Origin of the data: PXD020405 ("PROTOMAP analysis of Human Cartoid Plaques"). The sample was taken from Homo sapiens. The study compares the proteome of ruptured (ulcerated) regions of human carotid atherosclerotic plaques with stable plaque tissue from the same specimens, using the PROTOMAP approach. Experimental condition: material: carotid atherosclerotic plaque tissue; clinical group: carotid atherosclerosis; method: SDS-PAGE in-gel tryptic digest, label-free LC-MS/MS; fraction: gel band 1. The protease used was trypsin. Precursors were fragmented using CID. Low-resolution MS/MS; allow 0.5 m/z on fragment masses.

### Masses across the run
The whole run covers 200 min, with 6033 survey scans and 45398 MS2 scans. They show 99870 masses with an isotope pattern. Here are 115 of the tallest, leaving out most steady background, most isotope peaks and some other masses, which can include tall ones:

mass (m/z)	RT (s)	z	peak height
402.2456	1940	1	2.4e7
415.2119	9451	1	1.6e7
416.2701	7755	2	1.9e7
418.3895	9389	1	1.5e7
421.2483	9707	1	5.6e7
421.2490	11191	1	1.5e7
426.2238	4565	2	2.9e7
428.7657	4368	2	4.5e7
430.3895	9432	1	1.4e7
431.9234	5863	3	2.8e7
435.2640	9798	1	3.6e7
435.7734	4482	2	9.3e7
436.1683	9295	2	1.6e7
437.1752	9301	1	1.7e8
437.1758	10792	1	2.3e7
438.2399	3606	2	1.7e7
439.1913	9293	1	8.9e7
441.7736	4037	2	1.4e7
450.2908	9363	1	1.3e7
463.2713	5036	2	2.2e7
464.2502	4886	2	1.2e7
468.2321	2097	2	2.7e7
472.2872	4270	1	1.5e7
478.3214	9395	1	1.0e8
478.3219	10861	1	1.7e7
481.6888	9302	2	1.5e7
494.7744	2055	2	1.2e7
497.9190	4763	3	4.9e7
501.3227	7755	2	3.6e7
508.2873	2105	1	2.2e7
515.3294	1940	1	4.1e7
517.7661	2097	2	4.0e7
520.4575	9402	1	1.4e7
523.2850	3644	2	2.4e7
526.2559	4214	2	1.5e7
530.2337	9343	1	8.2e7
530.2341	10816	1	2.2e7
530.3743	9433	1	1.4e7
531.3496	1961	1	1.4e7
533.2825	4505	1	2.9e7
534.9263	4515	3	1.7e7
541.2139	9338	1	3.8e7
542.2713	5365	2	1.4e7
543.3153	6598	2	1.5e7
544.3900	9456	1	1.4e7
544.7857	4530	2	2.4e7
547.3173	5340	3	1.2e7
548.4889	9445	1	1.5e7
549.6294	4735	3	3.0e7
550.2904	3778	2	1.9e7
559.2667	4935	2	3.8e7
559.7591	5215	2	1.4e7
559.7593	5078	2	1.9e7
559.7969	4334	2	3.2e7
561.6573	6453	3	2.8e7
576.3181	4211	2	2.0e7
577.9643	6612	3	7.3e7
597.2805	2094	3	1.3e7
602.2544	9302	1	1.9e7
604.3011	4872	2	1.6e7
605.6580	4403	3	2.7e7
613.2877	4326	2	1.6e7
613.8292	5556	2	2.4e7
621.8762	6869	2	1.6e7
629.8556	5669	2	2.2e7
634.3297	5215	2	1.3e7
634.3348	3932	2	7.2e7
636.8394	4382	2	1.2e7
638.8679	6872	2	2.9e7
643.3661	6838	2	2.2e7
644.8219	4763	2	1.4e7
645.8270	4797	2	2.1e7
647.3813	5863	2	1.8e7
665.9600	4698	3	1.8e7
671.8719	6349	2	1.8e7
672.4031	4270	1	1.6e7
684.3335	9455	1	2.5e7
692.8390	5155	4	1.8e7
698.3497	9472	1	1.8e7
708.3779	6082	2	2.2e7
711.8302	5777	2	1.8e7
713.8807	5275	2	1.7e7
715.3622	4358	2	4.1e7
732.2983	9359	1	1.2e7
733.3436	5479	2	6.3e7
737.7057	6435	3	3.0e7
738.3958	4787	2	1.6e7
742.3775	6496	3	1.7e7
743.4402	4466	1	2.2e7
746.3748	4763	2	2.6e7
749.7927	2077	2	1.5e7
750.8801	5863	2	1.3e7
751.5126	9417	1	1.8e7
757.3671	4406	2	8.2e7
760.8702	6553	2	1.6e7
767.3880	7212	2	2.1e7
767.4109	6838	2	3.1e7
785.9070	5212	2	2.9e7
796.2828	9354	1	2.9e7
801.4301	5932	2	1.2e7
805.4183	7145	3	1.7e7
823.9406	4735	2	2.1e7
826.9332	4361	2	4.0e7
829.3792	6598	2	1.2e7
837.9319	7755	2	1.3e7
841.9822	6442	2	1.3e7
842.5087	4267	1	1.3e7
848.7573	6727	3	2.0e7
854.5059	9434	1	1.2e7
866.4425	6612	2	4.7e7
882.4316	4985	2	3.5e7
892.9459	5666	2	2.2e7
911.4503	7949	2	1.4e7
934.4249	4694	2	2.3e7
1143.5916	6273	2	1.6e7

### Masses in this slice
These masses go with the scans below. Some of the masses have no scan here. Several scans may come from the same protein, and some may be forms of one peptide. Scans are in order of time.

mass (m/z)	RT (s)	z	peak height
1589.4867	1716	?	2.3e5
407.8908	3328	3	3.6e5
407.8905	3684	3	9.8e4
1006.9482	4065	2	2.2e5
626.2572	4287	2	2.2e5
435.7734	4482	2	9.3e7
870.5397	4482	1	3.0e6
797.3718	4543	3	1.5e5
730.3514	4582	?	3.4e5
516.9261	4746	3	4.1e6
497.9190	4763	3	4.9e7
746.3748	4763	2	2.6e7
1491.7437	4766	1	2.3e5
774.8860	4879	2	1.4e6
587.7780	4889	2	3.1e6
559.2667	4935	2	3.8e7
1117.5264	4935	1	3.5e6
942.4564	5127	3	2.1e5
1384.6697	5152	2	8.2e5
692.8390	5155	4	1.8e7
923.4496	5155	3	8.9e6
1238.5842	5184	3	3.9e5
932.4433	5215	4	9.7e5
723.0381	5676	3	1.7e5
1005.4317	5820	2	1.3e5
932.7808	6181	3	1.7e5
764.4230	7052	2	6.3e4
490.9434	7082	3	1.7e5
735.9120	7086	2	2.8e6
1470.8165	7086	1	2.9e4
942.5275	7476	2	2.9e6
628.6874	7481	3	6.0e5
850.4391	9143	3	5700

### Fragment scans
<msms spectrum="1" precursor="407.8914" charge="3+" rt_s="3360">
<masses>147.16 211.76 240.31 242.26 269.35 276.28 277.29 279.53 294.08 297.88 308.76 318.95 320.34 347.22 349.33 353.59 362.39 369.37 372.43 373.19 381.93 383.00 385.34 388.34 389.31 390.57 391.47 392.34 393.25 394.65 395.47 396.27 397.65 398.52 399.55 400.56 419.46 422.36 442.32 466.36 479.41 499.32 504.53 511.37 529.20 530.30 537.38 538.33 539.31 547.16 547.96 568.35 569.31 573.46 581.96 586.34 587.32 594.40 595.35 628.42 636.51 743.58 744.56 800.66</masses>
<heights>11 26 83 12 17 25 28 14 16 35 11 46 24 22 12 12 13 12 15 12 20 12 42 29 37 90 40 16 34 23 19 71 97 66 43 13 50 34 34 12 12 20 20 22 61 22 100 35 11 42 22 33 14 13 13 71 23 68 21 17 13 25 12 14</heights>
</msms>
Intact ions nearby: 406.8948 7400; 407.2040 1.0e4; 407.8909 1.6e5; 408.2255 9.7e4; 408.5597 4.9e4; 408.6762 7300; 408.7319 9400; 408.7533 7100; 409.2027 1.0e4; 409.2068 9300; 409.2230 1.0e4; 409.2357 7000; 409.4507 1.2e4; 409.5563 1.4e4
Proposed sequence: RLD[Carbamidomethyl]GSVDFKK
Conf.: 40%
Alternatives: RLDGSVD[Carbamidomethyl]FKK (25%)
From: Fibrinogen gamma chain (FGG, P02679), if the peptide is right
Peak annotations for the leading candidate: y4 at 537.38, b5 at 586.34, y5^2 at 318.95, y3 at 422.36, b3 at 442.32, b5+i at 587.32, b4 at 499.32, y4^2 at 269.35, b5^2 at 294.08, y6^2 at 362.39, y5 at 636.51, a2 or y6^3 at 242.26, y1 at 147.16

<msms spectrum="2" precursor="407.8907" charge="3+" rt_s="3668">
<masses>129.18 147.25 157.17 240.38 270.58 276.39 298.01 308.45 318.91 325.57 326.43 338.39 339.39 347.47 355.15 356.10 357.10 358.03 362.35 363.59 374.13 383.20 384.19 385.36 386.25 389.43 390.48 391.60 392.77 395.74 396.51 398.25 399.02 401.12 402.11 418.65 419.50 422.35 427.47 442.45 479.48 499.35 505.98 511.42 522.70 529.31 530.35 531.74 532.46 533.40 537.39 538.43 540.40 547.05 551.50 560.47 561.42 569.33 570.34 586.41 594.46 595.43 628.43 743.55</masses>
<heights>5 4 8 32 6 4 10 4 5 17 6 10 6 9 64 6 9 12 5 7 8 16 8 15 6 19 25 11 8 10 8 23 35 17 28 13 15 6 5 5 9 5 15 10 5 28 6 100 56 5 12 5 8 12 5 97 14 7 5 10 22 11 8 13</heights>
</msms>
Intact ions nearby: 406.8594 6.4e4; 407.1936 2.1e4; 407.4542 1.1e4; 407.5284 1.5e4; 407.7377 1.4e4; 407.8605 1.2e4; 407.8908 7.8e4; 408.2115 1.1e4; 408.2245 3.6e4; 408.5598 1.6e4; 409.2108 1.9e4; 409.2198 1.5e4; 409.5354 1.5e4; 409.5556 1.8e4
Proposed sequence: RLDGSVD[Carbamidomethyl]FKK
Conf.: 55%
Alternatives: RLDGSVDFK[Carbamidomethyl]K (10%)
From: Fibrinogen gamma chain (FGG, P02679), if the peptide is right
Peak annotations for the leading candidate: p-H2O^3 at 402.11, b5 at 529.31, y4 at 594.46, b7^2 at 401.12, y7^2 at 419.50, b3 at 385.36, y4+i at 595.43, y4^2 at 298.01, y5^2 at 347.47, b6 at 628.43, b5+i at 530.35, y3 at 422.35, b4 at 442.45, y1 at 147.25

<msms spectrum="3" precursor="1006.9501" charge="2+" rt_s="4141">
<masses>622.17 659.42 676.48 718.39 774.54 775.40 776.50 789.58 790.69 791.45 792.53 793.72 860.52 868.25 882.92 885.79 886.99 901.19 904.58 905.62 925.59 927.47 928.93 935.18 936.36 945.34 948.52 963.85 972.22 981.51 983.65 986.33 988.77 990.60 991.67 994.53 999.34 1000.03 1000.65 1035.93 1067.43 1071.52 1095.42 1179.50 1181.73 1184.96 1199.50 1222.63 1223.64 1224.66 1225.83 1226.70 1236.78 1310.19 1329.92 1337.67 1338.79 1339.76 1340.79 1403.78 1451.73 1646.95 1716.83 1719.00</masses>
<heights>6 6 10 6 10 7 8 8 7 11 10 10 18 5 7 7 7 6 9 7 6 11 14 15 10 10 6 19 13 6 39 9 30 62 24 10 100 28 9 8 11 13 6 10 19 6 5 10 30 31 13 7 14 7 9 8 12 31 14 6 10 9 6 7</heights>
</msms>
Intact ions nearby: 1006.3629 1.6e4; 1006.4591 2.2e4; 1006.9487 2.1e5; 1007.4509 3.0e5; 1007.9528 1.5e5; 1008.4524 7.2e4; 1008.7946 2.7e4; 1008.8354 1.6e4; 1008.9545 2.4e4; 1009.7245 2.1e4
Proposed sequence: no confident match

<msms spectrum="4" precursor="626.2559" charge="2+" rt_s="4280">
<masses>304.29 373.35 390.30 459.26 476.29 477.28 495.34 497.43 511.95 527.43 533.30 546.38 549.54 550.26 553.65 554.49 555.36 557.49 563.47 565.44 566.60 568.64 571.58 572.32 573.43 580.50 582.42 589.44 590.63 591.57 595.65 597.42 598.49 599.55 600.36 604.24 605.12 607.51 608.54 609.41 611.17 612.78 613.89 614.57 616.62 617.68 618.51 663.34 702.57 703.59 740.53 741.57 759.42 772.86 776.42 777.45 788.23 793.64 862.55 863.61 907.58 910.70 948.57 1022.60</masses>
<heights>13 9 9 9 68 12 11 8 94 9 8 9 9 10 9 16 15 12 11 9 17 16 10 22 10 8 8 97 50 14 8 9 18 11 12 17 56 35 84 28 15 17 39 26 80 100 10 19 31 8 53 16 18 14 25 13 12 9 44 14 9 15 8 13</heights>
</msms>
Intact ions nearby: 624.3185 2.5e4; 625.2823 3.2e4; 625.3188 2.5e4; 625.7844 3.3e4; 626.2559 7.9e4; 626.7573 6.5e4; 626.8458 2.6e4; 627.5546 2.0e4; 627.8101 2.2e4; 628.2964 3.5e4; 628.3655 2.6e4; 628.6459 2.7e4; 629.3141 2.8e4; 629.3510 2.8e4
Proposed sequence: DNC[Carbamidomethyl]C[Carbamidomethyl]ILD[Carbamidomethyl]ER
Conf.: 90%
From: Fibrinogen gamma chain (FGG, P02679)
Peak annotations: p-H2O^2 at 617.68, y4 at 589.44, y7^2 at 511.95, y3 at 476.29, y4+i at 590.63, y6 at 862.55, y5 at 702.57, b6 at 776.42, b5 at 663.34, b6-NH3 at 759.42, y6+i at 863.61, y7 at 1022.60, y2 at 304.29, b6+i at 777.45, y3+i at 477.28, b4 at 550.26, b3 at 390.30, y3-NH3 at 459.26, y5+i at 703.59, b7 at 948.57, b4-NH3 at 533.30

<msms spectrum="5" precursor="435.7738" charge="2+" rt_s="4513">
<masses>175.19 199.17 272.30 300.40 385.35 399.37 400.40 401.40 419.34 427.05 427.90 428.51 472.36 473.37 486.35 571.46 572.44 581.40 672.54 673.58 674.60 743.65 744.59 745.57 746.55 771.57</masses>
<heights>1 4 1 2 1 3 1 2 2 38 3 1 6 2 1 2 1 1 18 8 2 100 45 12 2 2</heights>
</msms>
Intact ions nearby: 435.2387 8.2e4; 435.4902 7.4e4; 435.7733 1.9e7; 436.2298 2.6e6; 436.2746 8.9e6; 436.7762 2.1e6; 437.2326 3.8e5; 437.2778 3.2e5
Proposed sequence: [Acetyl]-ASVVLALR
Conf.: 90%
From: Large ribosomal subunit protein bL27m (MRPL27, Q9P0M9) (or a close relative)
Peak annotations: p-H2O^2 at 427.05, y4 at 472.36, b4 at 399.37, y5 at 571.46, y4+i at 473.37, y1 at 175.19, y5+i at 572.44

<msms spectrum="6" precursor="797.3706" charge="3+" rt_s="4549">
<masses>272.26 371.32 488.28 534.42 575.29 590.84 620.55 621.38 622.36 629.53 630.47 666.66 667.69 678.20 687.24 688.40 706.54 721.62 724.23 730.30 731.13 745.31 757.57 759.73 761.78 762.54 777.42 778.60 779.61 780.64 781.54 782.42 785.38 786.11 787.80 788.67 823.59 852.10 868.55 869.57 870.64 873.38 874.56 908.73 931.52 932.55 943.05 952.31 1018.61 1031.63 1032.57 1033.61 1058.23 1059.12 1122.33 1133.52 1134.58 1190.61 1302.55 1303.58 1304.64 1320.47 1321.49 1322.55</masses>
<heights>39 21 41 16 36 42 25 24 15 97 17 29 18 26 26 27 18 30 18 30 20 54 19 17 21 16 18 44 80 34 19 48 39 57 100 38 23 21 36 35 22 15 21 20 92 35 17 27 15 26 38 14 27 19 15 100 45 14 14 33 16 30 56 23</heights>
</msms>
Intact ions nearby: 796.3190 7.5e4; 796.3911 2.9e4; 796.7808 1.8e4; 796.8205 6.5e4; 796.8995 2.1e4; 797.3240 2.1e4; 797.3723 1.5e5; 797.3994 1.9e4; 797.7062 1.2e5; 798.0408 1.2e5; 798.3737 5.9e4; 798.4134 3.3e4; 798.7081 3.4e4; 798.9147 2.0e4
Proposed sequence: LKE[Methyl]TC[Carbamidomethyl]VSGEDPTQGADLSPDEK
Conf.: 55%
Alternatives: LK[Methyl]ETC[Carbamidomethyl]VSGEDPTQGADLSPDEK (25%)
From: A-kinase anchor protein 12 (AKAP12, Q02952), if the peptide is right
Peak annotations for the leading candidate: b10 at 1133.52, y12^2 at 629.53, y9 at 931.52, b6 at 745.31, b10+i at 1134.58, y4 at 488.28, b15-H2O^2 or y7-H2O at 785.38, y5 at 575.29, y9+i at 932.55, b13^2 at 730.30, b12^2 at 666.66, y6 at 688.40, b20^2 at 1058.23, y13^2 at 687.24, y16^2 at 823.59, y8 at 874.56, b16^2 at 852.10, b17^2 at 908.73, b18-H2O^2 at 943.05, y21^3 at 759.73, y17^2 at 873.38, b9 at 1018.61

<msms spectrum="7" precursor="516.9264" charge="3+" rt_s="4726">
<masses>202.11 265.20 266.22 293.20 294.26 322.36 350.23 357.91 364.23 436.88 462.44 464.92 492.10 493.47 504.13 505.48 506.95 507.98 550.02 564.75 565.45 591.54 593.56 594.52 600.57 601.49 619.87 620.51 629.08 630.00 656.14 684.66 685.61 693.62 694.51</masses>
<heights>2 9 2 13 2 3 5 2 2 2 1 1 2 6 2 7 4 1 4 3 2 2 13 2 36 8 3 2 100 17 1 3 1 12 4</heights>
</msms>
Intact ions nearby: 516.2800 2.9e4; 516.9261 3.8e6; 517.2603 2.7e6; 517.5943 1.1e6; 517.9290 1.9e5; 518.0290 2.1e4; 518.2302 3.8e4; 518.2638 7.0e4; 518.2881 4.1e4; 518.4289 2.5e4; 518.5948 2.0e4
Proposed sequence: YEASILTHD[Carbamidomethyl]SSIR
Conf.: 45%
Alternatives: YEASILTH[Carbamidomethyl]DSSIR (25%)
From: Fibrinogen gamma chain (FGG, P02679), if the peptide is right
Peak annotations for the leading candidate: y11^2 at 629.08, b2 at 293.20, y10^2 at 593.56, y12^2 at 693.62, a2 at 265.20, y8^2 at 493.47, y9^2 at 550.02, b3 at 364.23

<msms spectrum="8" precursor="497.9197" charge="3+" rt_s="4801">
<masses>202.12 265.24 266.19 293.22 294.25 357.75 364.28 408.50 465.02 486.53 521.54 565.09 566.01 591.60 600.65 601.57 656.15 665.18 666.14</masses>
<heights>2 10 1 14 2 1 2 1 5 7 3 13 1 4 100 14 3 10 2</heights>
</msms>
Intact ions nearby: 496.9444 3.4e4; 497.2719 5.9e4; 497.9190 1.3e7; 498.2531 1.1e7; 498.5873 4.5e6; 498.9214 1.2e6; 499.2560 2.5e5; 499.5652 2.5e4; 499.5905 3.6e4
Proposed sequence: YEASILTHDSSIR
Conf.: 99%
From: Fibrinogen gamma chain (FGG, P02679)
Peak annotations: y11^2 at 600.65, b2 at 293.22, y10^2 at 565.09, y12^2 at 665.18, a2 at 265.24, y8^2 at 465.02, y9^2 at 521.54, b3 at 364.28

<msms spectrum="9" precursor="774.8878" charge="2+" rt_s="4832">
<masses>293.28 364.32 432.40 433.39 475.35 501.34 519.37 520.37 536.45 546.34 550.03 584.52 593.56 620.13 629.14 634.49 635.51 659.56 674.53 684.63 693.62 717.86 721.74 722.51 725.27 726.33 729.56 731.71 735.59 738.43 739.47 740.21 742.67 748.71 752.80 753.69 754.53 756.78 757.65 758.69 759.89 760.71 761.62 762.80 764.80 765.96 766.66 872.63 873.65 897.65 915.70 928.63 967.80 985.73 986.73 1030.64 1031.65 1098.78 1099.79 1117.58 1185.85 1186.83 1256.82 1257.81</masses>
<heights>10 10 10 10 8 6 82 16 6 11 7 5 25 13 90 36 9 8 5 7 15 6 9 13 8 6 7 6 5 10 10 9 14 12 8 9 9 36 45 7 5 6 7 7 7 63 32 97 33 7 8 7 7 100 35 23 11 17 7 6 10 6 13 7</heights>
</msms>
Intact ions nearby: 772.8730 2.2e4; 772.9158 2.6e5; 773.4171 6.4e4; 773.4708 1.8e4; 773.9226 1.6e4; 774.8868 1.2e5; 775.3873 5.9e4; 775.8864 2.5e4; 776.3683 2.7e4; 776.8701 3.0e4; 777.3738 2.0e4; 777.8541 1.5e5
Proposed sequence: no reliable match

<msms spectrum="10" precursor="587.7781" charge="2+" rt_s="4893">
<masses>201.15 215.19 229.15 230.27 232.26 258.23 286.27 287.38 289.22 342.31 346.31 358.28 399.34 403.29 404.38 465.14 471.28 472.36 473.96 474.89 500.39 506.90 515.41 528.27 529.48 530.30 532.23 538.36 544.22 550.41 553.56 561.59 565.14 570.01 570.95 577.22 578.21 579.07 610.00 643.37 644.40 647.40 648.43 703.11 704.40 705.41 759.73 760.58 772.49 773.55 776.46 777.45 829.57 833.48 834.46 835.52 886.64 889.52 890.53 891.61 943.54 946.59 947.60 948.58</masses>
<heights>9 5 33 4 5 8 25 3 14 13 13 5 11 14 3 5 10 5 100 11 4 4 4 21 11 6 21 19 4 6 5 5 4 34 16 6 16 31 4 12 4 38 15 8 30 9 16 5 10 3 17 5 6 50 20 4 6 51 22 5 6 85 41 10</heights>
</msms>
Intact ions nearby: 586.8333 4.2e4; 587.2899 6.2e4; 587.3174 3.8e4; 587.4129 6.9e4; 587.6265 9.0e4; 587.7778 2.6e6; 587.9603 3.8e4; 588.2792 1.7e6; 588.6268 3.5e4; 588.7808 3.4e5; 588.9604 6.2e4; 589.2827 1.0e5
Proposed sequence: VELE[Carbamidomethyl]DWNGR
Conf.: 50%
Alternatives: VELED[Carbamidomethyl]WNGR (25%)
From: Fibrinogen gamma chain (FGG, P02679), if the peptide is right
Peak annotations for the leading candidate: y7^2 at 473.96, y7 at 946.59, y6 at 833.48, y7+i at 947.60, y5 at 647.40, b2 at 229.15, p-H2O^2 at 579.07, b4 at 528.27, y4 at 532.23, y6+i at 834.46, y8^2 at 538.36, y5+i at 648.43, y3 at 346.31, b3 at 342.31, b5 at 643.37, a2 at 201.15, b7 at 943.54, b6 at 829.57, y2-NH3 at 215.19, y2 at 232.26, a4 at 500.39, y4-NH3 at 515.41, b5+i at 644.40

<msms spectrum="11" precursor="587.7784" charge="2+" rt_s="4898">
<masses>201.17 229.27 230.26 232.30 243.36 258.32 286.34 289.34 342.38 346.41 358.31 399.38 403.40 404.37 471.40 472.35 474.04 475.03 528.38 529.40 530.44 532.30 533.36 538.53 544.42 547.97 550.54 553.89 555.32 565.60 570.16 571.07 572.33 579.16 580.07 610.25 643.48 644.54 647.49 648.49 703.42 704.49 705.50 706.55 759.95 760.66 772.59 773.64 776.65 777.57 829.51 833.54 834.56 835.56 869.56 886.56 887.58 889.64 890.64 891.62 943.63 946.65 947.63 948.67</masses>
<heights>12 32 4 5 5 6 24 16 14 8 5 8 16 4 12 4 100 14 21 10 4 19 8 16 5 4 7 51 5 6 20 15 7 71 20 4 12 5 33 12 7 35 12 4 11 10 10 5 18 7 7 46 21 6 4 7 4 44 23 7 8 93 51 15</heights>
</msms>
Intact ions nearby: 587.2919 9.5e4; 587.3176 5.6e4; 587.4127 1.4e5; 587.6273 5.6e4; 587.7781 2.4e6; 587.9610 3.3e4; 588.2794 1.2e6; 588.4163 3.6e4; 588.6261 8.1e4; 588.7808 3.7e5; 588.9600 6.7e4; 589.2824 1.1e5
Proposed sequence: VELE[Carbamidomethyl]DWNGR
Conf.: 35%
Alternatives: VELED[Carbamidomethyl]WNGR (35%)
From: Fibrinogen gamma chain (FGG, P02679), if the peptide is right
Peak annotations for the leading candidate: y7^2 at 474.04, y7 at 946.65, p-H2O^2 at 579.16, y7+i at 947.63, y6 at 833.54, y5 at 647.49, b2 at 229.27, b4 at 528.38, y6+i at 834.56, y4 at 532.30, y8^2 at 538.53, b3 at 342.38, y5+i at 648.49, a2 at 201.17, b5 at 643.48, b4+i at 529.40, b7 at 943.63, y3 at 346.41, y4+i at 533.36, b6 at 829.51, y2 at 232.30, b5+i at 644.54

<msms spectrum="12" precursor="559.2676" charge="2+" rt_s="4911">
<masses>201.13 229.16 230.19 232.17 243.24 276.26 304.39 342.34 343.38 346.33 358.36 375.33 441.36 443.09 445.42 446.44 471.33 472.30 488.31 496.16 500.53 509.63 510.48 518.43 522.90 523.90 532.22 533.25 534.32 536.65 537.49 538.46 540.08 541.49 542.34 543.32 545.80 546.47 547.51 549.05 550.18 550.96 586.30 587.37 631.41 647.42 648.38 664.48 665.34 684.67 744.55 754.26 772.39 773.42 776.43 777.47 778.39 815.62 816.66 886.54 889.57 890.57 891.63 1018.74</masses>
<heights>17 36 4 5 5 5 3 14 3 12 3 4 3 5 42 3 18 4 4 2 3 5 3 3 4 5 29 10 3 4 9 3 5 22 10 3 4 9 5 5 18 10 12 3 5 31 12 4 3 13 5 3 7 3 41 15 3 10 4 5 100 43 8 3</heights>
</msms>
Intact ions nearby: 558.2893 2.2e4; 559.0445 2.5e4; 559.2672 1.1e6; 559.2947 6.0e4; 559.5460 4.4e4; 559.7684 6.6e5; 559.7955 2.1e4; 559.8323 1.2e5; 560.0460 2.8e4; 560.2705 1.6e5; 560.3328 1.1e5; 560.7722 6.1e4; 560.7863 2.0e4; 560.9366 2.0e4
Proposed sequence: VELEDWNGR
Conf.: 99%
From: Fibrinogen gamma chain (FGG, P02679)
Peak annotations: y7 at 889.57, y7+i at 890.57, y7^2 at 445.42, y6 at 776.43, b2 at 229.16, y5 at 647.42, y4 at 532.22, b4 at 471.33, p-H2O^2 at 550.18, a2 at 201.13, y6+i at 777.47, b3 at 342.34, b5 at 586.30, y3 at 346.33, y5+i at 648.38, y4+i at 533.25, b6 at 772.39, b7 at 886.54, y2 at 232.17, b4+i at 472.30, b5+i at 587.37, b6+i at 773.42

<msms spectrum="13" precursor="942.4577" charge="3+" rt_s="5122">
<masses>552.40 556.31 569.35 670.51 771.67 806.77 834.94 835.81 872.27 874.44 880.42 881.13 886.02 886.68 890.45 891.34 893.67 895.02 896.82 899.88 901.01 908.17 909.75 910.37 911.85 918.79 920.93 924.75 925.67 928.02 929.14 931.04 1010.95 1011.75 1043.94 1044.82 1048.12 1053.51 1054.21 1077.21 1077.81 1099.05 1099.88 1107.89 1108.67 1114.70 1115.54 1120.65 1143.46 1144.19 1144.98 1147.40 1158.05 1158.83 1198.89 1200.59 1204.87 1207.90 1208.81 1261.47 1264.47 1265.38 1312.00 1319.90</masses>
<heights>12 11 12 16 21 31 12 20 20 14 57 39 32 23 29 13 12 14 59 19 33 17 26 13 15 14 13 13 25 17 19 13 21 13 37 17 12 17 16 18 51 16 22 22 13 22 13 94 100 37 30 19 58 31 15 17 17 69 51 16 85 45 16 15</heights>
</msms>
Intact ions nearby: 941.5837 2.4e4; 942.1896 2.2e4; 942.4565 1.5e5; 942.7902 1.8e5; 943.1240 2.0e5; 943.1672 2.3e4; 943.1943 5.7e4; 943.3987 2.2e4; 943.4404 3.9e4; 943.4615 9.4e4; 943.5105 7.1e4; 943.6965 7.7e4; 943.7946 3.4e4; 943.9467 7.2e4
Proposed sequence: VAQLEAQC[Carbamidomethyl]QEPC[Carbamidomethyl]KD[Carbamidomethyl]TVQIHDITGK
Conf.: 60%
Alternatives: VAQLEAQC[Carbamidomethyl]QE[Carbamidomethyl]PC[Carbamidomethyl]KDTVQIHDITGK (10%)
From: Fibrinogen gamma chain (FGG, P02679), if the peptide is right
Peak annotations for the leading candidate: y19^2 at 1143.46, y21^2 at 1264.47, y20^2 at 1207.90, y17^2 at 1043.94, y22^3 at 886.02, y18^2 at 1107.89, b19^2 at 1147.40, b20^2 at 1204.87, b21^2 at 1261.47, y6 at 670.51, b22^2 at 1312.00, y14^2 at 834.94

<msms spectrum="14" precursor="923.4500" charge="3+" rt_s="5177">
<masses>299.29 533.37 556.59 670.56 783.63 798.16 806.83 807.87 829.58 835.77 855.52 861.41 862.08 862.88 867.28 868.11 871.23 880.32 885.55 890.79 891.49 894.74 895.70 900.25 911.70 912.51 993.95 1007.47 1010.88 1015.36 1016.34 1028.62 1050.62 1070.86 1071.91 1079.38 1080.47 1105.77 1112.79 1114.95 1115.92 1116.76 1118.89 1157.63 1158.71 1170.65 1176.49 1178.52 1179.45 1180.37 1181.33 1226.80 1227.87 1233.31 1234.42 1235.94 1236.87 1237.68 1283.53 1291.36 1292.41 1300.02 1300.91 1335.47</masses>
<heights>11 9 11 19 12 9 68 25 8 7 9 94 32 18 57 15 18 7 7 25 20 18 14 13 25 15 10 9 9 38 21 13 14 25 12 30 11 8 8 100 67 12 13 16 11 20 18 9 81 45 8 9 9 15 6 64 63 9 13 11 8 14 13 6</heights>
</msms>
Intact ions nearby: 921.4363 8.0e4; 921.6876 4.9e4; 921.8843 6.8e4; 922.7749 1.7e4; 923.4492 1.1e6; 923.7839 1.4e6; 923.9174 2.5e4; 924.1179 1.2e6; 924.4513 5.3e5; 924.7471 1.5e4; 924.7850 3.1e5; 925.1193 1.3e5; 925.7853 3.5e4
Proposed sequence: VAQLEAQC[Carbamidomethyl]QEPC[Carbamidomethyl]KDTVQIHDITGK
Conf.: 99%
From: Fibrinogen gamma chain (FGG, P02679)
Peak annotations: y19^2 at 1114.95, y20^2 at 1179.45, y14^2 at 806.83, y21^2 at 1235.94, y17^2 at 1015.36, y18^2 at 1079.38, y8 at 911.70, y23^3 at 890.79, y6 at 670.56, y15^2 or b15-H2O^2 at 871.23, b20^2 at 1176.49, b10 at 1157.63, y8+i at 912.51, y22^2 at 1300.02, b9 at 1028.62, b22^2 at 1283.53, b19^2 at 1118.89, y7 at 783.63, b3 at 299.29, y10^2 at 556.59, b10+i at 1158.71, b17^2 at 993.95, y11 at 1226.80, y9 at 1010.88, y11+i at 1227.87, y5 at 533.37, b14^2 at 829.58, y19-H2O^2 at 1105.77, b15^2 at 880.32, y23^2 at 1335.47

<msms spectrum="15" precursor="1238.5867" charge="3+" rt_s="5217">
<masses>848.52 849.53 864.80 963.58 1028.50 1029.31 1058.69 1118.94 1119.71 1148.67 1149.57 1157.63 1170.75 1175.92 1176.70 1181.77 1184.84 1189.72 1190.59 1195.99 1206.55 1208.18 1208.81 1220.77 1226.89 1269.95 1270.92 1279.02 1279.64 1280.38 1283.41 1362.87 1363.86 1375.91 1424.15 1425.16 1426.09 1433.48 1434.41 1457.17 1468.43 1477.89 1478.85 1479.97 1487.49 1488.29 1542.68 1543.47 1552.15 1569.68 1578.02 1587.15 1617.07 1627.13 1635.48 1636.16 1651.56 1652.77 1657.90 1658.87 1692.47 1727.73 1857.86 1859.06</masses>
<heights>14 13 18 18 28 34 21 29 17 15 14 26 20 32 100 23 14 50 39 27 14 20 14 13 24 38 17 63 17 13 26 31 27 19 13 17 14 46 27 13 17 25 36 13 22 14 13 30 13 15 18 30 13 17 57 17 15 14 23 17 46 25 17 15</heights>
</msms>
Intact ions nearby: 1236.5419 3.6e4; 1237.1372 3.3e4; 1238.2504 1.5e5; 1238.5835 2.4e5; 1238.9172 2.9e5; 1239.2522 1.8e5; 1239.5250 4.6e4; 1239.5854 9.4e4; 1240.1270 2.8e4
Relative to scan 14, this peptide measures about 945.41 Da heavier. Shared peaks include that scan's b9, b10 and b20^2. Moved by the same mass, divided by the ion's charge: that scan's y10^2 to 1029.31 (y18^2 here), y18^2 to 1552.15 (y26^2 here).
Proposed sequence: VAQLEAQC[Carbamidomethyl]QEPC[Carbamidomethyl]KDTVQ[Deamidated]IHDITGKDC[Carbamidomethyl]QDIANK
Conf.: 55%
Alternatives: VAQLEAQC[Carbamidomethyl]QEPC[Carbamidomethyl]KDTVQIHDITGKDC[Carbamidomethyl]QDIANK at M+1 (10%); VAQLEAQC[Carbamidomethyl]QEPC[Carbamidomethyl]KDTVQIHDITGKDC[Carbamidomethyl]Q[Deamidated]DIANK (10%); VAQLEAQC[Carbamidomethyl]QEPC[Carbamidomethyl]KDTVQIHDITGKDC[Carbamidomethyl]QDIAN[Deamidated]K (5%)
From: Fibrinogen gamma chain (FGG, P02679), if the peptide is right
Peak annotations for the leading candidate: b20^2 at 1176.70, y22^2 at 1279.02, b28^2 at 1635.48, b25^2 at 1433.48, y25-H2O^2 at 1478.85, y18^2 at 1029.31, y12 at 1362.87, b9 at 1028.50, y12+i at 1363.86, b10 at 1157.63, y15 or b30^2 at 1727.73, y13 at 1477.89, b14 at 1657.90, y27^3 at 1058.69, y8 at 963.58, y15^2 at 864.80, b27^2 at 1578.02, b14+i at 1658.87, b16 at 1857.86, b16+i at 1859.06, y10 at 1148.67, y7 at 848.52, y26^2 at 1552.15

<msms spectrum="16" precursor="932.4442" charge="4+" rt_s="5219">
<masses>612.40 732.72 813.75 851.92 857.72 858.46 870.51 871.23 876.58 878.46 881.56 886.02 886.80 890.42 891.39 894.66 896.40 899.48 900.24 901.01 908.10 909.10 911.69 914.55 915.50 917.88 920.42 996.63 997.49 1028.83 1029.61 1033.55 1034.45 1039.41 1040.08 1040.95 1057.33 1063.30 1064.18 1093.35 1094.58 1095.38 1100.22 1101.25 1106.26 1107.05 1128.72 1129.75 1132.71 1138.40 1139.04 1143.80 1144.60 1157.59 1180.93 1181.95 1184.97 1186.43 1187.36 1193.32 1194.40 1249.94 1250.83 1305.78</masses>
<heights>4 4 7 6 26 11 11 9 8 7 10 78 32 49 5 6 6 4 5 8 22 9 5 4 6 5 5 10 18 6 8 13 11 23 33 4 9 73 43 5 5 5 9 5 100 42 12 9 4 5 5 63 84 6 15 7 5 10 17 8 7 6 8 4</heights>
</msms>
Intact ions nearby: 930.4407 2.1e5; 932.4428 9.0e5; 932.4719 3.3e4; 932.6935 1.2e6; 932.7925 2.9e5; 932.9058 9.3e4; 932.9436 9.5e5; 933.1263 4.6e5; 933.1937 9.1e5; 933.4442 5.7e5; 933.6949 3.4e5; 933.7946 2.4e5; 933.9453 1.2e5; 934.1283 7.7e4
Proposed sequence: unidentified

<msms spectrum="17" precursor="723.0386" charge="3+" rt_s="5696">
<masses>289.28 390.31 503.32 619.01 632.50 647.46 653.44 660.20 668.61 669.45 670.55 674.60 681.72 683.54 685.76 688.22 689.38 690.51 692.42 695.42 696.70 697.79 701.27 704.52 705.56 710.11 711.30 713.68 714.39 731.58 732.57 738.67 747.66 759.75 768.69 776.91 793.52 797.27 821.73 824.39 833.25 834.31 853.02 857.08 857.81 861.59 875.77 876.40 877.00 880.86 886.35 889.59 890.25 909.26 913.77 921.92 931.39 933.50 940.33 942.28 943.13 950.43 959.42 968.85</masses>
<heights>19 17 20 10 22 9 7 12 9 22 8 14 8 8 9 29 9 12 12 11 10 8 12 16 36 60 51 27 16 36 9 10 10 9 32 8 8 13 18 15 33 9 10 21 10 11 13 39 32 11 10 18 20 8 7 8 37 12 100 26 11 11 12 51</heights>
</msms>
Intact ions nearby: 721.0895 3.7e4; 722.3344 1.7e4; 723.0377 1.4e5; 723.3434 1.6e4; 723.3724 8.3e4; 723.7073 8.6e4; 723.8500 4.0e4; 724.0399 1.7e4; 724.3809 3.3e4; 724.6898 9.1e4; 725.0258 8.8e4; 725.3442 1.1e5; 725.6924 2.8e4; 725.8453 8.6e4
Proposed sequence: no peptide assigned

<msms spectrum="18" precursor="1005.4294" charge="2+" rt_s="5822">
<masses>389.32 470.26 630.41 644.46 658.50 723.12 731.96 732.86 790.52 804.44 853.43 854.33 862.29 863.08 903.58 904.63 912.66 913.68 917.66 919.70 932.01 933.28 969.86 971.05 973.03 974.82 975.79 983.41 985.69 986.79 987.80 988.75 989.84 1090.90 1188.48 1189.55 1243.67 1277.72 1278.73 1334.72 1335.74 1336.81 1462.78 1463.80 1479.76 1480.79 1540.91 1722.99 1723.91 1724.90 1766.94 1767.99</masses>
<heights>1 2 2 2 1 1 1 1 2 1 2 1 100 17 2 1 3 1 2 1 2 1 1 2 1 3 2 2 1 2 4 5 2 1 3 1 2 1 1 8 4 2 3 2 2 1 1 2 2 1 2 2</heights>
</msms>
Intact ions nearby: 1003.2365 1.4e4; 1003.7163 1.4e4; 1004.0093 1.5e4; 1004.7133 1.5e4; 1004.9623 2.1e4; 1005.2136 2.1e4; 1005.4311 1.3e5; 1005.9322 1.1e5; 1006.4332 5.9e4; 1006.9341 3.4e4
Proposed sequence: WTPYQGC[Propionamide]EALC[Carbamidomethyl]C[Carbamidomethyl]PEPK
Conf.: 70%
From: C4b-binding protein alpha chain (C4BPA, P04003), if the peptide is right
Peak annotations: y14^2 at 862.29, y11 at 1334.72, y11+i at 1335.74, y15^2 at 912.66, y12 at 1462.78, y5 at 630.41, y12+i at 1463.80, y7 at 903.58, y7+i at 904.63

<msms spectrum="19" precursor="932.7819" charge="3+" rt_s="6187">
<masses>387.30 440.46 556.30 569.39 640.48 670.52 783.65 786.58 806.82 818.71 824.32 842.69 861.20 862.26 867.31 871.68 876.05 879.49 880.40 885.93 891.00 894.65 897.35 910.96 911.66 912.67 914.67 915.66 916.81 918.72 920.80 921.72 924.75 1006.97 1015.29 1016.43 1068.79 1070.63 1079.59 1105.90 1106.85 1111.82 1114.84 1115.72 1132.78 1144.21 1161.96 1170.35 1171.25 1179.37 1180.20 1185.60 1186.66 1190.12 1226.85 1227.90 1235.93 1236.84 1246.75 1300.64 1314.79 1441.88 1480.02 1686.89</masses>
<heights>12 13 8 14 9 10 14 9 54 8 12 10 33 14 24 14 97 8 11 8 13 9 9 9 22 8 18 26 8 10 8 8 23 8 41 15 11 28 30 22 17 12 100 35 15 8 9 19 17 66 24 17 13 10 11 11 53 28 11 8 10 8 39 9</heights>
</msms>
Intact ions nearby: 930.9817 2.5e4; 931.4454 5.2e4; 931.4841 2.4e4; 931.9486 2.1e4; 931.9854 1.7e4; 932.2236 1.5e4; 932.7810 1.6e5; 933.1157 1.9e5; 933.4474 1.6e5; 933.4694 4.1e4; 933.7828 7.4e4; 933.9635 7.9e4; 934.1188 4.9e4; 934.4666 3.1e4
Compared with scan 14, the neutral mass is about 28.00 Da heavier. Shared peaks include that scan's y7, y8, y10^2, y14^2, y17^2, y19^2, y20^2 and y21^2. Shifted by that mass, divided by the ion's charge: scan 14's b10 to 1185.60, b19^2 to 1132.78, b20^2 to 1190.12.
Proposed sequence: [Formyl]-VAQLEAQC[Carbamidomethyl]QEPC[Carbamidomethyl]KDTVQIHDITGK
Conf.: 80%
From: Fibrinogen gamma chain (FGG, P02679), if the peptide is right
Peak annotations: y19^2 at 1114.84, y20^2 at 1179.37, y14^2 at 806.82, y21^2 at 1235.93, y17^2 at 1015.29, y8 at 911.66, b10 at 1185.60, b19^2 at 1132.78, y7 at 783.65, b5 at 569.39, b10+i at 1186.66, y10 at 1111.82, y21^3 at 824.32, y11 or y21-H2O^2 at 1226.85, b21^2 at 1246.75, y6 at 670.52, b20^2 at 1190.12, b6 at 640.48, y8+i at 912.67, y10^2 at 556.30

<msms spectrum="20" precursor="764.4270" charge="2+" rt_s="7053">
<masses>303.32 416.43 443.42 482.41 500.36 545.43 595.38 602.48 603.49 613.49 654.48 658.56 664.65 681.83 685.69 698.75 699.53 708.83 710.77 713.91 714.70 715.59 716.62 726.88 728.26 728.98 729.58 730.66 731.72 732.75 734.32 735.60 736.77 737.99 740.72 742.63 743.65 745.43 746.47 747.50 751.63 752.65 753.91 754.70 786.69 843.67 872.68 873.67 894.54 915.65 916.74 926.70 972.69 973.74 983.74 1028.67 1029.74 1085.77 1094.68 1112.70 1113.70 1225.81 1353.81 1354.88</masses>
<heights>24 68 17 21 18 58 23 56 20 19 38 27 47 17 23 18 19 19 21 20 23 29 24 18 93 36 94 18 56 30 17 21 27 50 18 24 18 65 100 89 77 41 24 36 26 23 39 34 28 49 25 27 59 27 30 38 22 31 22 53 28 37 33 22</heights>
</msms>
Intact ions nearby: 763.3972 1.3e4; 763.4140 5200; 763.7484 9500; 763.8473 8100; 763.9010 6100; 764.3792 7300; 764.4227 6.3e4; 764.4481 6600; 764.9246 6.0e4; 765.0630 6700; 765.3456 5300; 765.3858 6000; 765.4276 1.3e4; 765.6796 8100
Proposed sequence: LSLE[Carbamidomethyl]IEQLELQR
Conf.: 70%
From: C4b-binding protein alpha chain (C4BPA, P04003), if the peptide is right
Peak annotations: y3 at 416.43, y4 at 545.43, b9 at 1112.70, y7 at 915.65, y10^2 at 664.65, y8 at 1028.67, b10 at 1225.81, b11 at 1353.81, b8 at 983.74, b9+i at 1113.70, y5 at 658.56, y6 at 786.69, y7+i at 916.74, y2 at 303.32, b6 at 742.63, b5-H2O at 595.38, b9-H2O at 1094.68, b11+i at 1354.88, y8+i at 1029.74, b4-H2O at 482.41, b5 at 613.49, b4 at 500.36

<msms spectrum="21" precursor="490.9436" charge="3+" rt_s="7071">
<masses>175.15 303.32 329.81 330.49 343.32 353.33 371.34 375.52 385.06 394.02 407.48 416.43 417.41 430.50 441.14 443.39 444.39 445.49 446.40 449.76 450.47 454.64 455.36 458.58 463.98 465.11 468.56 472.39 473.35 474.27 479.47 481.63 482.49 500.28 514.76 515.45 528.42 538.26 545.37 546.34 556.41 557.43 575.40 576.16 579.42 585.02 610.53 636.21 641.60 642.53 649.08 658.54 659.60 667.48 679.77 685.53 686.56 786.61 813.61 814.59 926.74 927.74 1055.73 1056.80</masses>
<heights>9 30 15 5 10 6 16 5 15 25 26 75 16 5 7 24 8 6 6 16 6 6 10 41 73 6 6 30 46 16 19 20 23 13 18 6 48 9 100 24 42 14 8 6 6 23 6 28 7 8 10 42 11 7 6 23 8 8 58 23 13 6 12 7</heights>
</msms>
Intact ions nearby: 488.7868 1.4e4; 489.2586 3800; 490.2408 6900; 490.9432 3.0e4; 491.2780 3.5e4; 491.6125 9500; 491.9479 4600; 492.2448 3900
Proposed sequence: LSLEIEQLELQR
Conf.: 99%
From: C4b-binding protein alpha chain (C4BPA, P04003)
Peak annotations: y4 at 545.37, y3 at 416.43, b8^2 at 463.98, b7 at 813.61, b9^2 at 528.42, b5 at 556.41, y5 at 658.54, y7^2 at 458.58, y2 at 303.32, y10^2 at 636.21, b7^2 at 407.48, y6^2 at 394.02, y4+i at 546.34, b4 at 443.39, b6 at 685.53, b7+i at 814.59, b10^2 at 585.02, y3+i at 417.41, y5^2 at 329.81, b5+i at 557.43, b8 at 926.74, b9 at 1055.73, y5+i at 659.60, b11^2 at 649.08, b6^2 at 343.32, y1 at 175.15, b6+i at 686.56, y6 at 786.61, b4+i at 444.39, b6-H2O at 667.48, b9+i at 1056.80, y9^2 at 579.42, y11^2 at 679.77, b8+i at 927.74

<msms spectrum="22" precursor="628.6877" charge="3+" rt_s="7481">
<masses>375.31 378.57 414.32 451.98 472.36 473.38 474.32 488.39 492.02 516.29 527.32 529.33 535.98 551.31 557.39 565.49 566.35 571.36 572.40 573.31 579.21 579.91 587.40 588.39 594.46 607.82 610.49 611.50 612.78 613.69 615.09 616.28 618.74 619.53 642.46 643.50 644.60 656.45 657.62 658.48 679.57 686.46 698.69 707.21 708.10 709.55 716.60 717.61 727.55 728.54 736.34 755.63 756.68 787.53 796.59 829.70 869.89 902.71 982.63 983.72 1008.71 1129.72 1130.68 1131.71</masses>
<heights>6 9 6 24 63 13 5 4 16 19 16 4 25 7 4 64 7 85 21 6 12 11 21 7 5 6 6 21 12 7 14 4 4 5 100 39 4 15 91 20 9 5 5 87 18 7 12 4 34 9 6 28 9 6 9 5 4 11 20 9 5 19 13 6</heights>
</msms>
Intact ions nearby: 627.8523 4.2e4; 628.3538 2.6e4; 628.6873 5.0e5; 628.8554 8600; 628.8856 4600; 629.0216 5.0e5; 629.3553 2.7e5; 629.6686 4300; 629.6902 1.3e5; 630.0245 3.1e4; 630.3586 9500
Proposed sequence: VSVQLEASPAFLAVPVEK
Conf.: 99%
From: Alpha-2-macroglobulin (A2M, P01023)
Peak annotations: y6 at 642.46, b13^2 at 657.62, b14^2 at 707.21, y5 at 571.36, b11^2 at 565.49, y4 at 472.36, y6+i at 643.50, b7 at 727.55, y7 or b15^2 at 755.63, y10^2 at 535.98, y8^2 at 451.98, y5+i at 572.40, b10 at 982.63, b11 at 1129.72, b5 at 527.32, b10^2 at 492.02, b6 at 656.45, y12^2 at 615.09, b11+i at 1130.68, y4+i at 473.38, y8 at 902.71, y7^2 at 378.57, b7+i at 728.54, y13^2 at 679.57, b10+i at 983.72, b7-H2O at 709.55, b4 at 414.32, y3 at 375.31

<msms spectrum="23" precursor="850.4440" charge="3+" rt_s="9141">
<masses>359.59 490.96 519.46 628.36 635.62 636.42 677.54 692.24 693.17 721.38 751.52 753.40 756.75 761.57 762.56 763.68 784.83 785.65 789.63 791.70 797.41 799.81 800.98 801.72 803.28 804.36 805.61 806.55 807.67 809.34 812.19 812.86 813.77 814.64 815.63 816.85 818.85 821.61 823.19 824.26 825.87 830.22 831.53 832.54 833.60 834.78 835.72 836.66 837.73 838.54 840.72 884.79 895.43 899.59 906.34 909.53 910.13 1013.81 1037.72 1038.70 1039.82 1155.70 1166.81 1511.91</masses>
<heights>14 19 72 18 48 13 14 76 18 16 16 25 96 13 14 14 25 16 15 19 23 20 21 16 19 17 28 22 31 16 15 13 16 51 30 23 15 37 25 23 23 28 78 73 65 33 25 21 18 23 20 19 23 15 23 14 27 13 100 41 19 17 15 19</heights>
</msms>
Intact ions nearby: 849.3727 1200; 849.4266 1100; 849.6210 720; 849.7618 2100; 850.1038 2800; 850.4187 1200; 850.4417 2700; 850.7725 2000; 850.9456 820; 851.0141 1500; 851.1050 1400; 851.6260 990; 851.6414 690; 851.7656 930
Proposed sequence: no peptide assigned

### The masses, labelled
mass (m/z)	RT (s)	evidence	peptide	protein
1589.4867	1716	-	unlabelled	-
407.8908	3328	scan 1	RLD[Carbamidomethyl]GSVDFKK (only a guess)	FGG, if the peptide is right
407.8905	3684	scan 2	RLDGSVD[Carbamidomethyl]FKK (uncertain)	FGG, if the peptide is right
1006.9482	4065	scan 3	unlabelled	-
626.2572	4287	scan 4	DNC[Carbamidomethyl]C[Carbamidomethyl]ILD[Carbamidomethyl]ER	FGG
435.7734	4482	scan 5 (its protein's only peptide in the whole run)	[Acetyl]-ASVVLALR	MRPL27 (or a close relative) (rests on one peptide)
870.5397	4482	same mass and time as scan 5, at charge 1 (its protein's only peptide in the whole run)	[Acetyl]-ASVVLALR	MRPL27 (or a close relative) (rests on one peptide)
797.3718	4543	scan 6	LKE[Methyl]TC[Carbamidomethyl]VSGEDPTQGADLSPDEK (uncertain)	AKAP12, if the peptide is right
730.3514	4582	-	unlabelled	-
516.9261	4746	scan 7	YEASILTHD[Carbamidomethyl]SSIR (only a guess)	FGG, if the peptide is right
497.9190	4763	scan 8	YEASILTHDSSIR	FGG
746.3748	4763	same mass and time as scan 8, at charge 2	YEASILTHDSSIR	FGG
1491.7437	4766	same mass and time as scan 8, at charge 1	YEASILTHDSSIR	FGG
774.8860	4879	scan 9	unlabelled	-
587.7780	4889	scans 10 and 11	VELE[Carbamidomethyl]DWNGR (only a guess)	FGG, if the peptide is right
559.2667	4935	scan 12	VELEDWNGR	FGG
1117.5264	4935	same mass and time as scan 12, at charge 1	VELEDWNGR	FGG
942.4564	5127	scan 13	VAQLEAQC[Carbamidomethyl]QEPC[Carbamidomethyl]KD[Carbamidomethyl]TVQIHDITGK (uncertain)	FGG, if the peptide is right
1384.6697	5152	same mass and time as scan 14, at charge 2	VAQLEAQC[Carbamidomethyl]QEPC[Carbamidomethyl]KDTVQIHDITGK	FGG
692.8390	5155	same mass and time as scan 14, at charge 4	VAQLEAQC[Carbamidomethyl]QEPC[Carbamidomethyl]KDTVQIHDITGK	FGG
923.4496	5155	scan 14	VAQLEAQC[Carbamidomethyl]QEPC[Carbamidomethyl]KDTVQIHDITGK	FGG
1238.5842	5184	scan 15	VAQLEAQC[Carbamidomethyl]QEPC[Carbamidomethyl]KDTVQ[Deamidated]IHDITGKDC[Carbamidomethyl]QDIANK (uncertain)	FGG, if the peptide is right
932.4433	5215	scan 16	unlabelled	-
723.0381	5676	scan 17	unlabelled	-
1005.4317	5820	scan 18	WTPYQGC[Propionamide]EALC[Carbamidomethyl]C[Carbamidomethyl]PEPK (uncertain)	C4BPA, if the peptide is right
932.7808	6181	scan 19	[Formyl]-VAQLEAQC[Carbamidomethyl]QEPC[Carbamidomethyl]KDTVQIHDITGK (uncertain)	FGG, if the peptide is right
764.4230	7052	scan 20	LSLE[Carbamidomethyl]IEQLELQR (uncertain)	C4BPA, if the peptide is right
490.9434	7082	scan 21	LSLEIEQLELQR	C4BPA
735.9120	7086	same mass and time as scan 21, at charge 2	LSLEIEQLELQR	C4BPA
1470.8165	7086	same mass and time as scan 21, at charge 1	LSLEIEQLELQR	C4BPA
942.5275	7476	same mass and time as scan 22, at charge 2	VSVQLEASPAFLAVPVEK	A2M
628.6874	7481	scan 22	VSVQLEASPAFLAVPVEK	A2M
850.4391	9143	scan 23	unlabelled	-

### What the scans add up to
- Scans 4, 8, 12 and 14: 4 peptides of Fibrinogen gamma chain (FGG, P02679). These scans cover residues 32-40, 122-134, 154-177 and 274-282 of its 453 residues. Scans 1, 2, 7, 10, 11, 13, 15 and 19 may belong here too.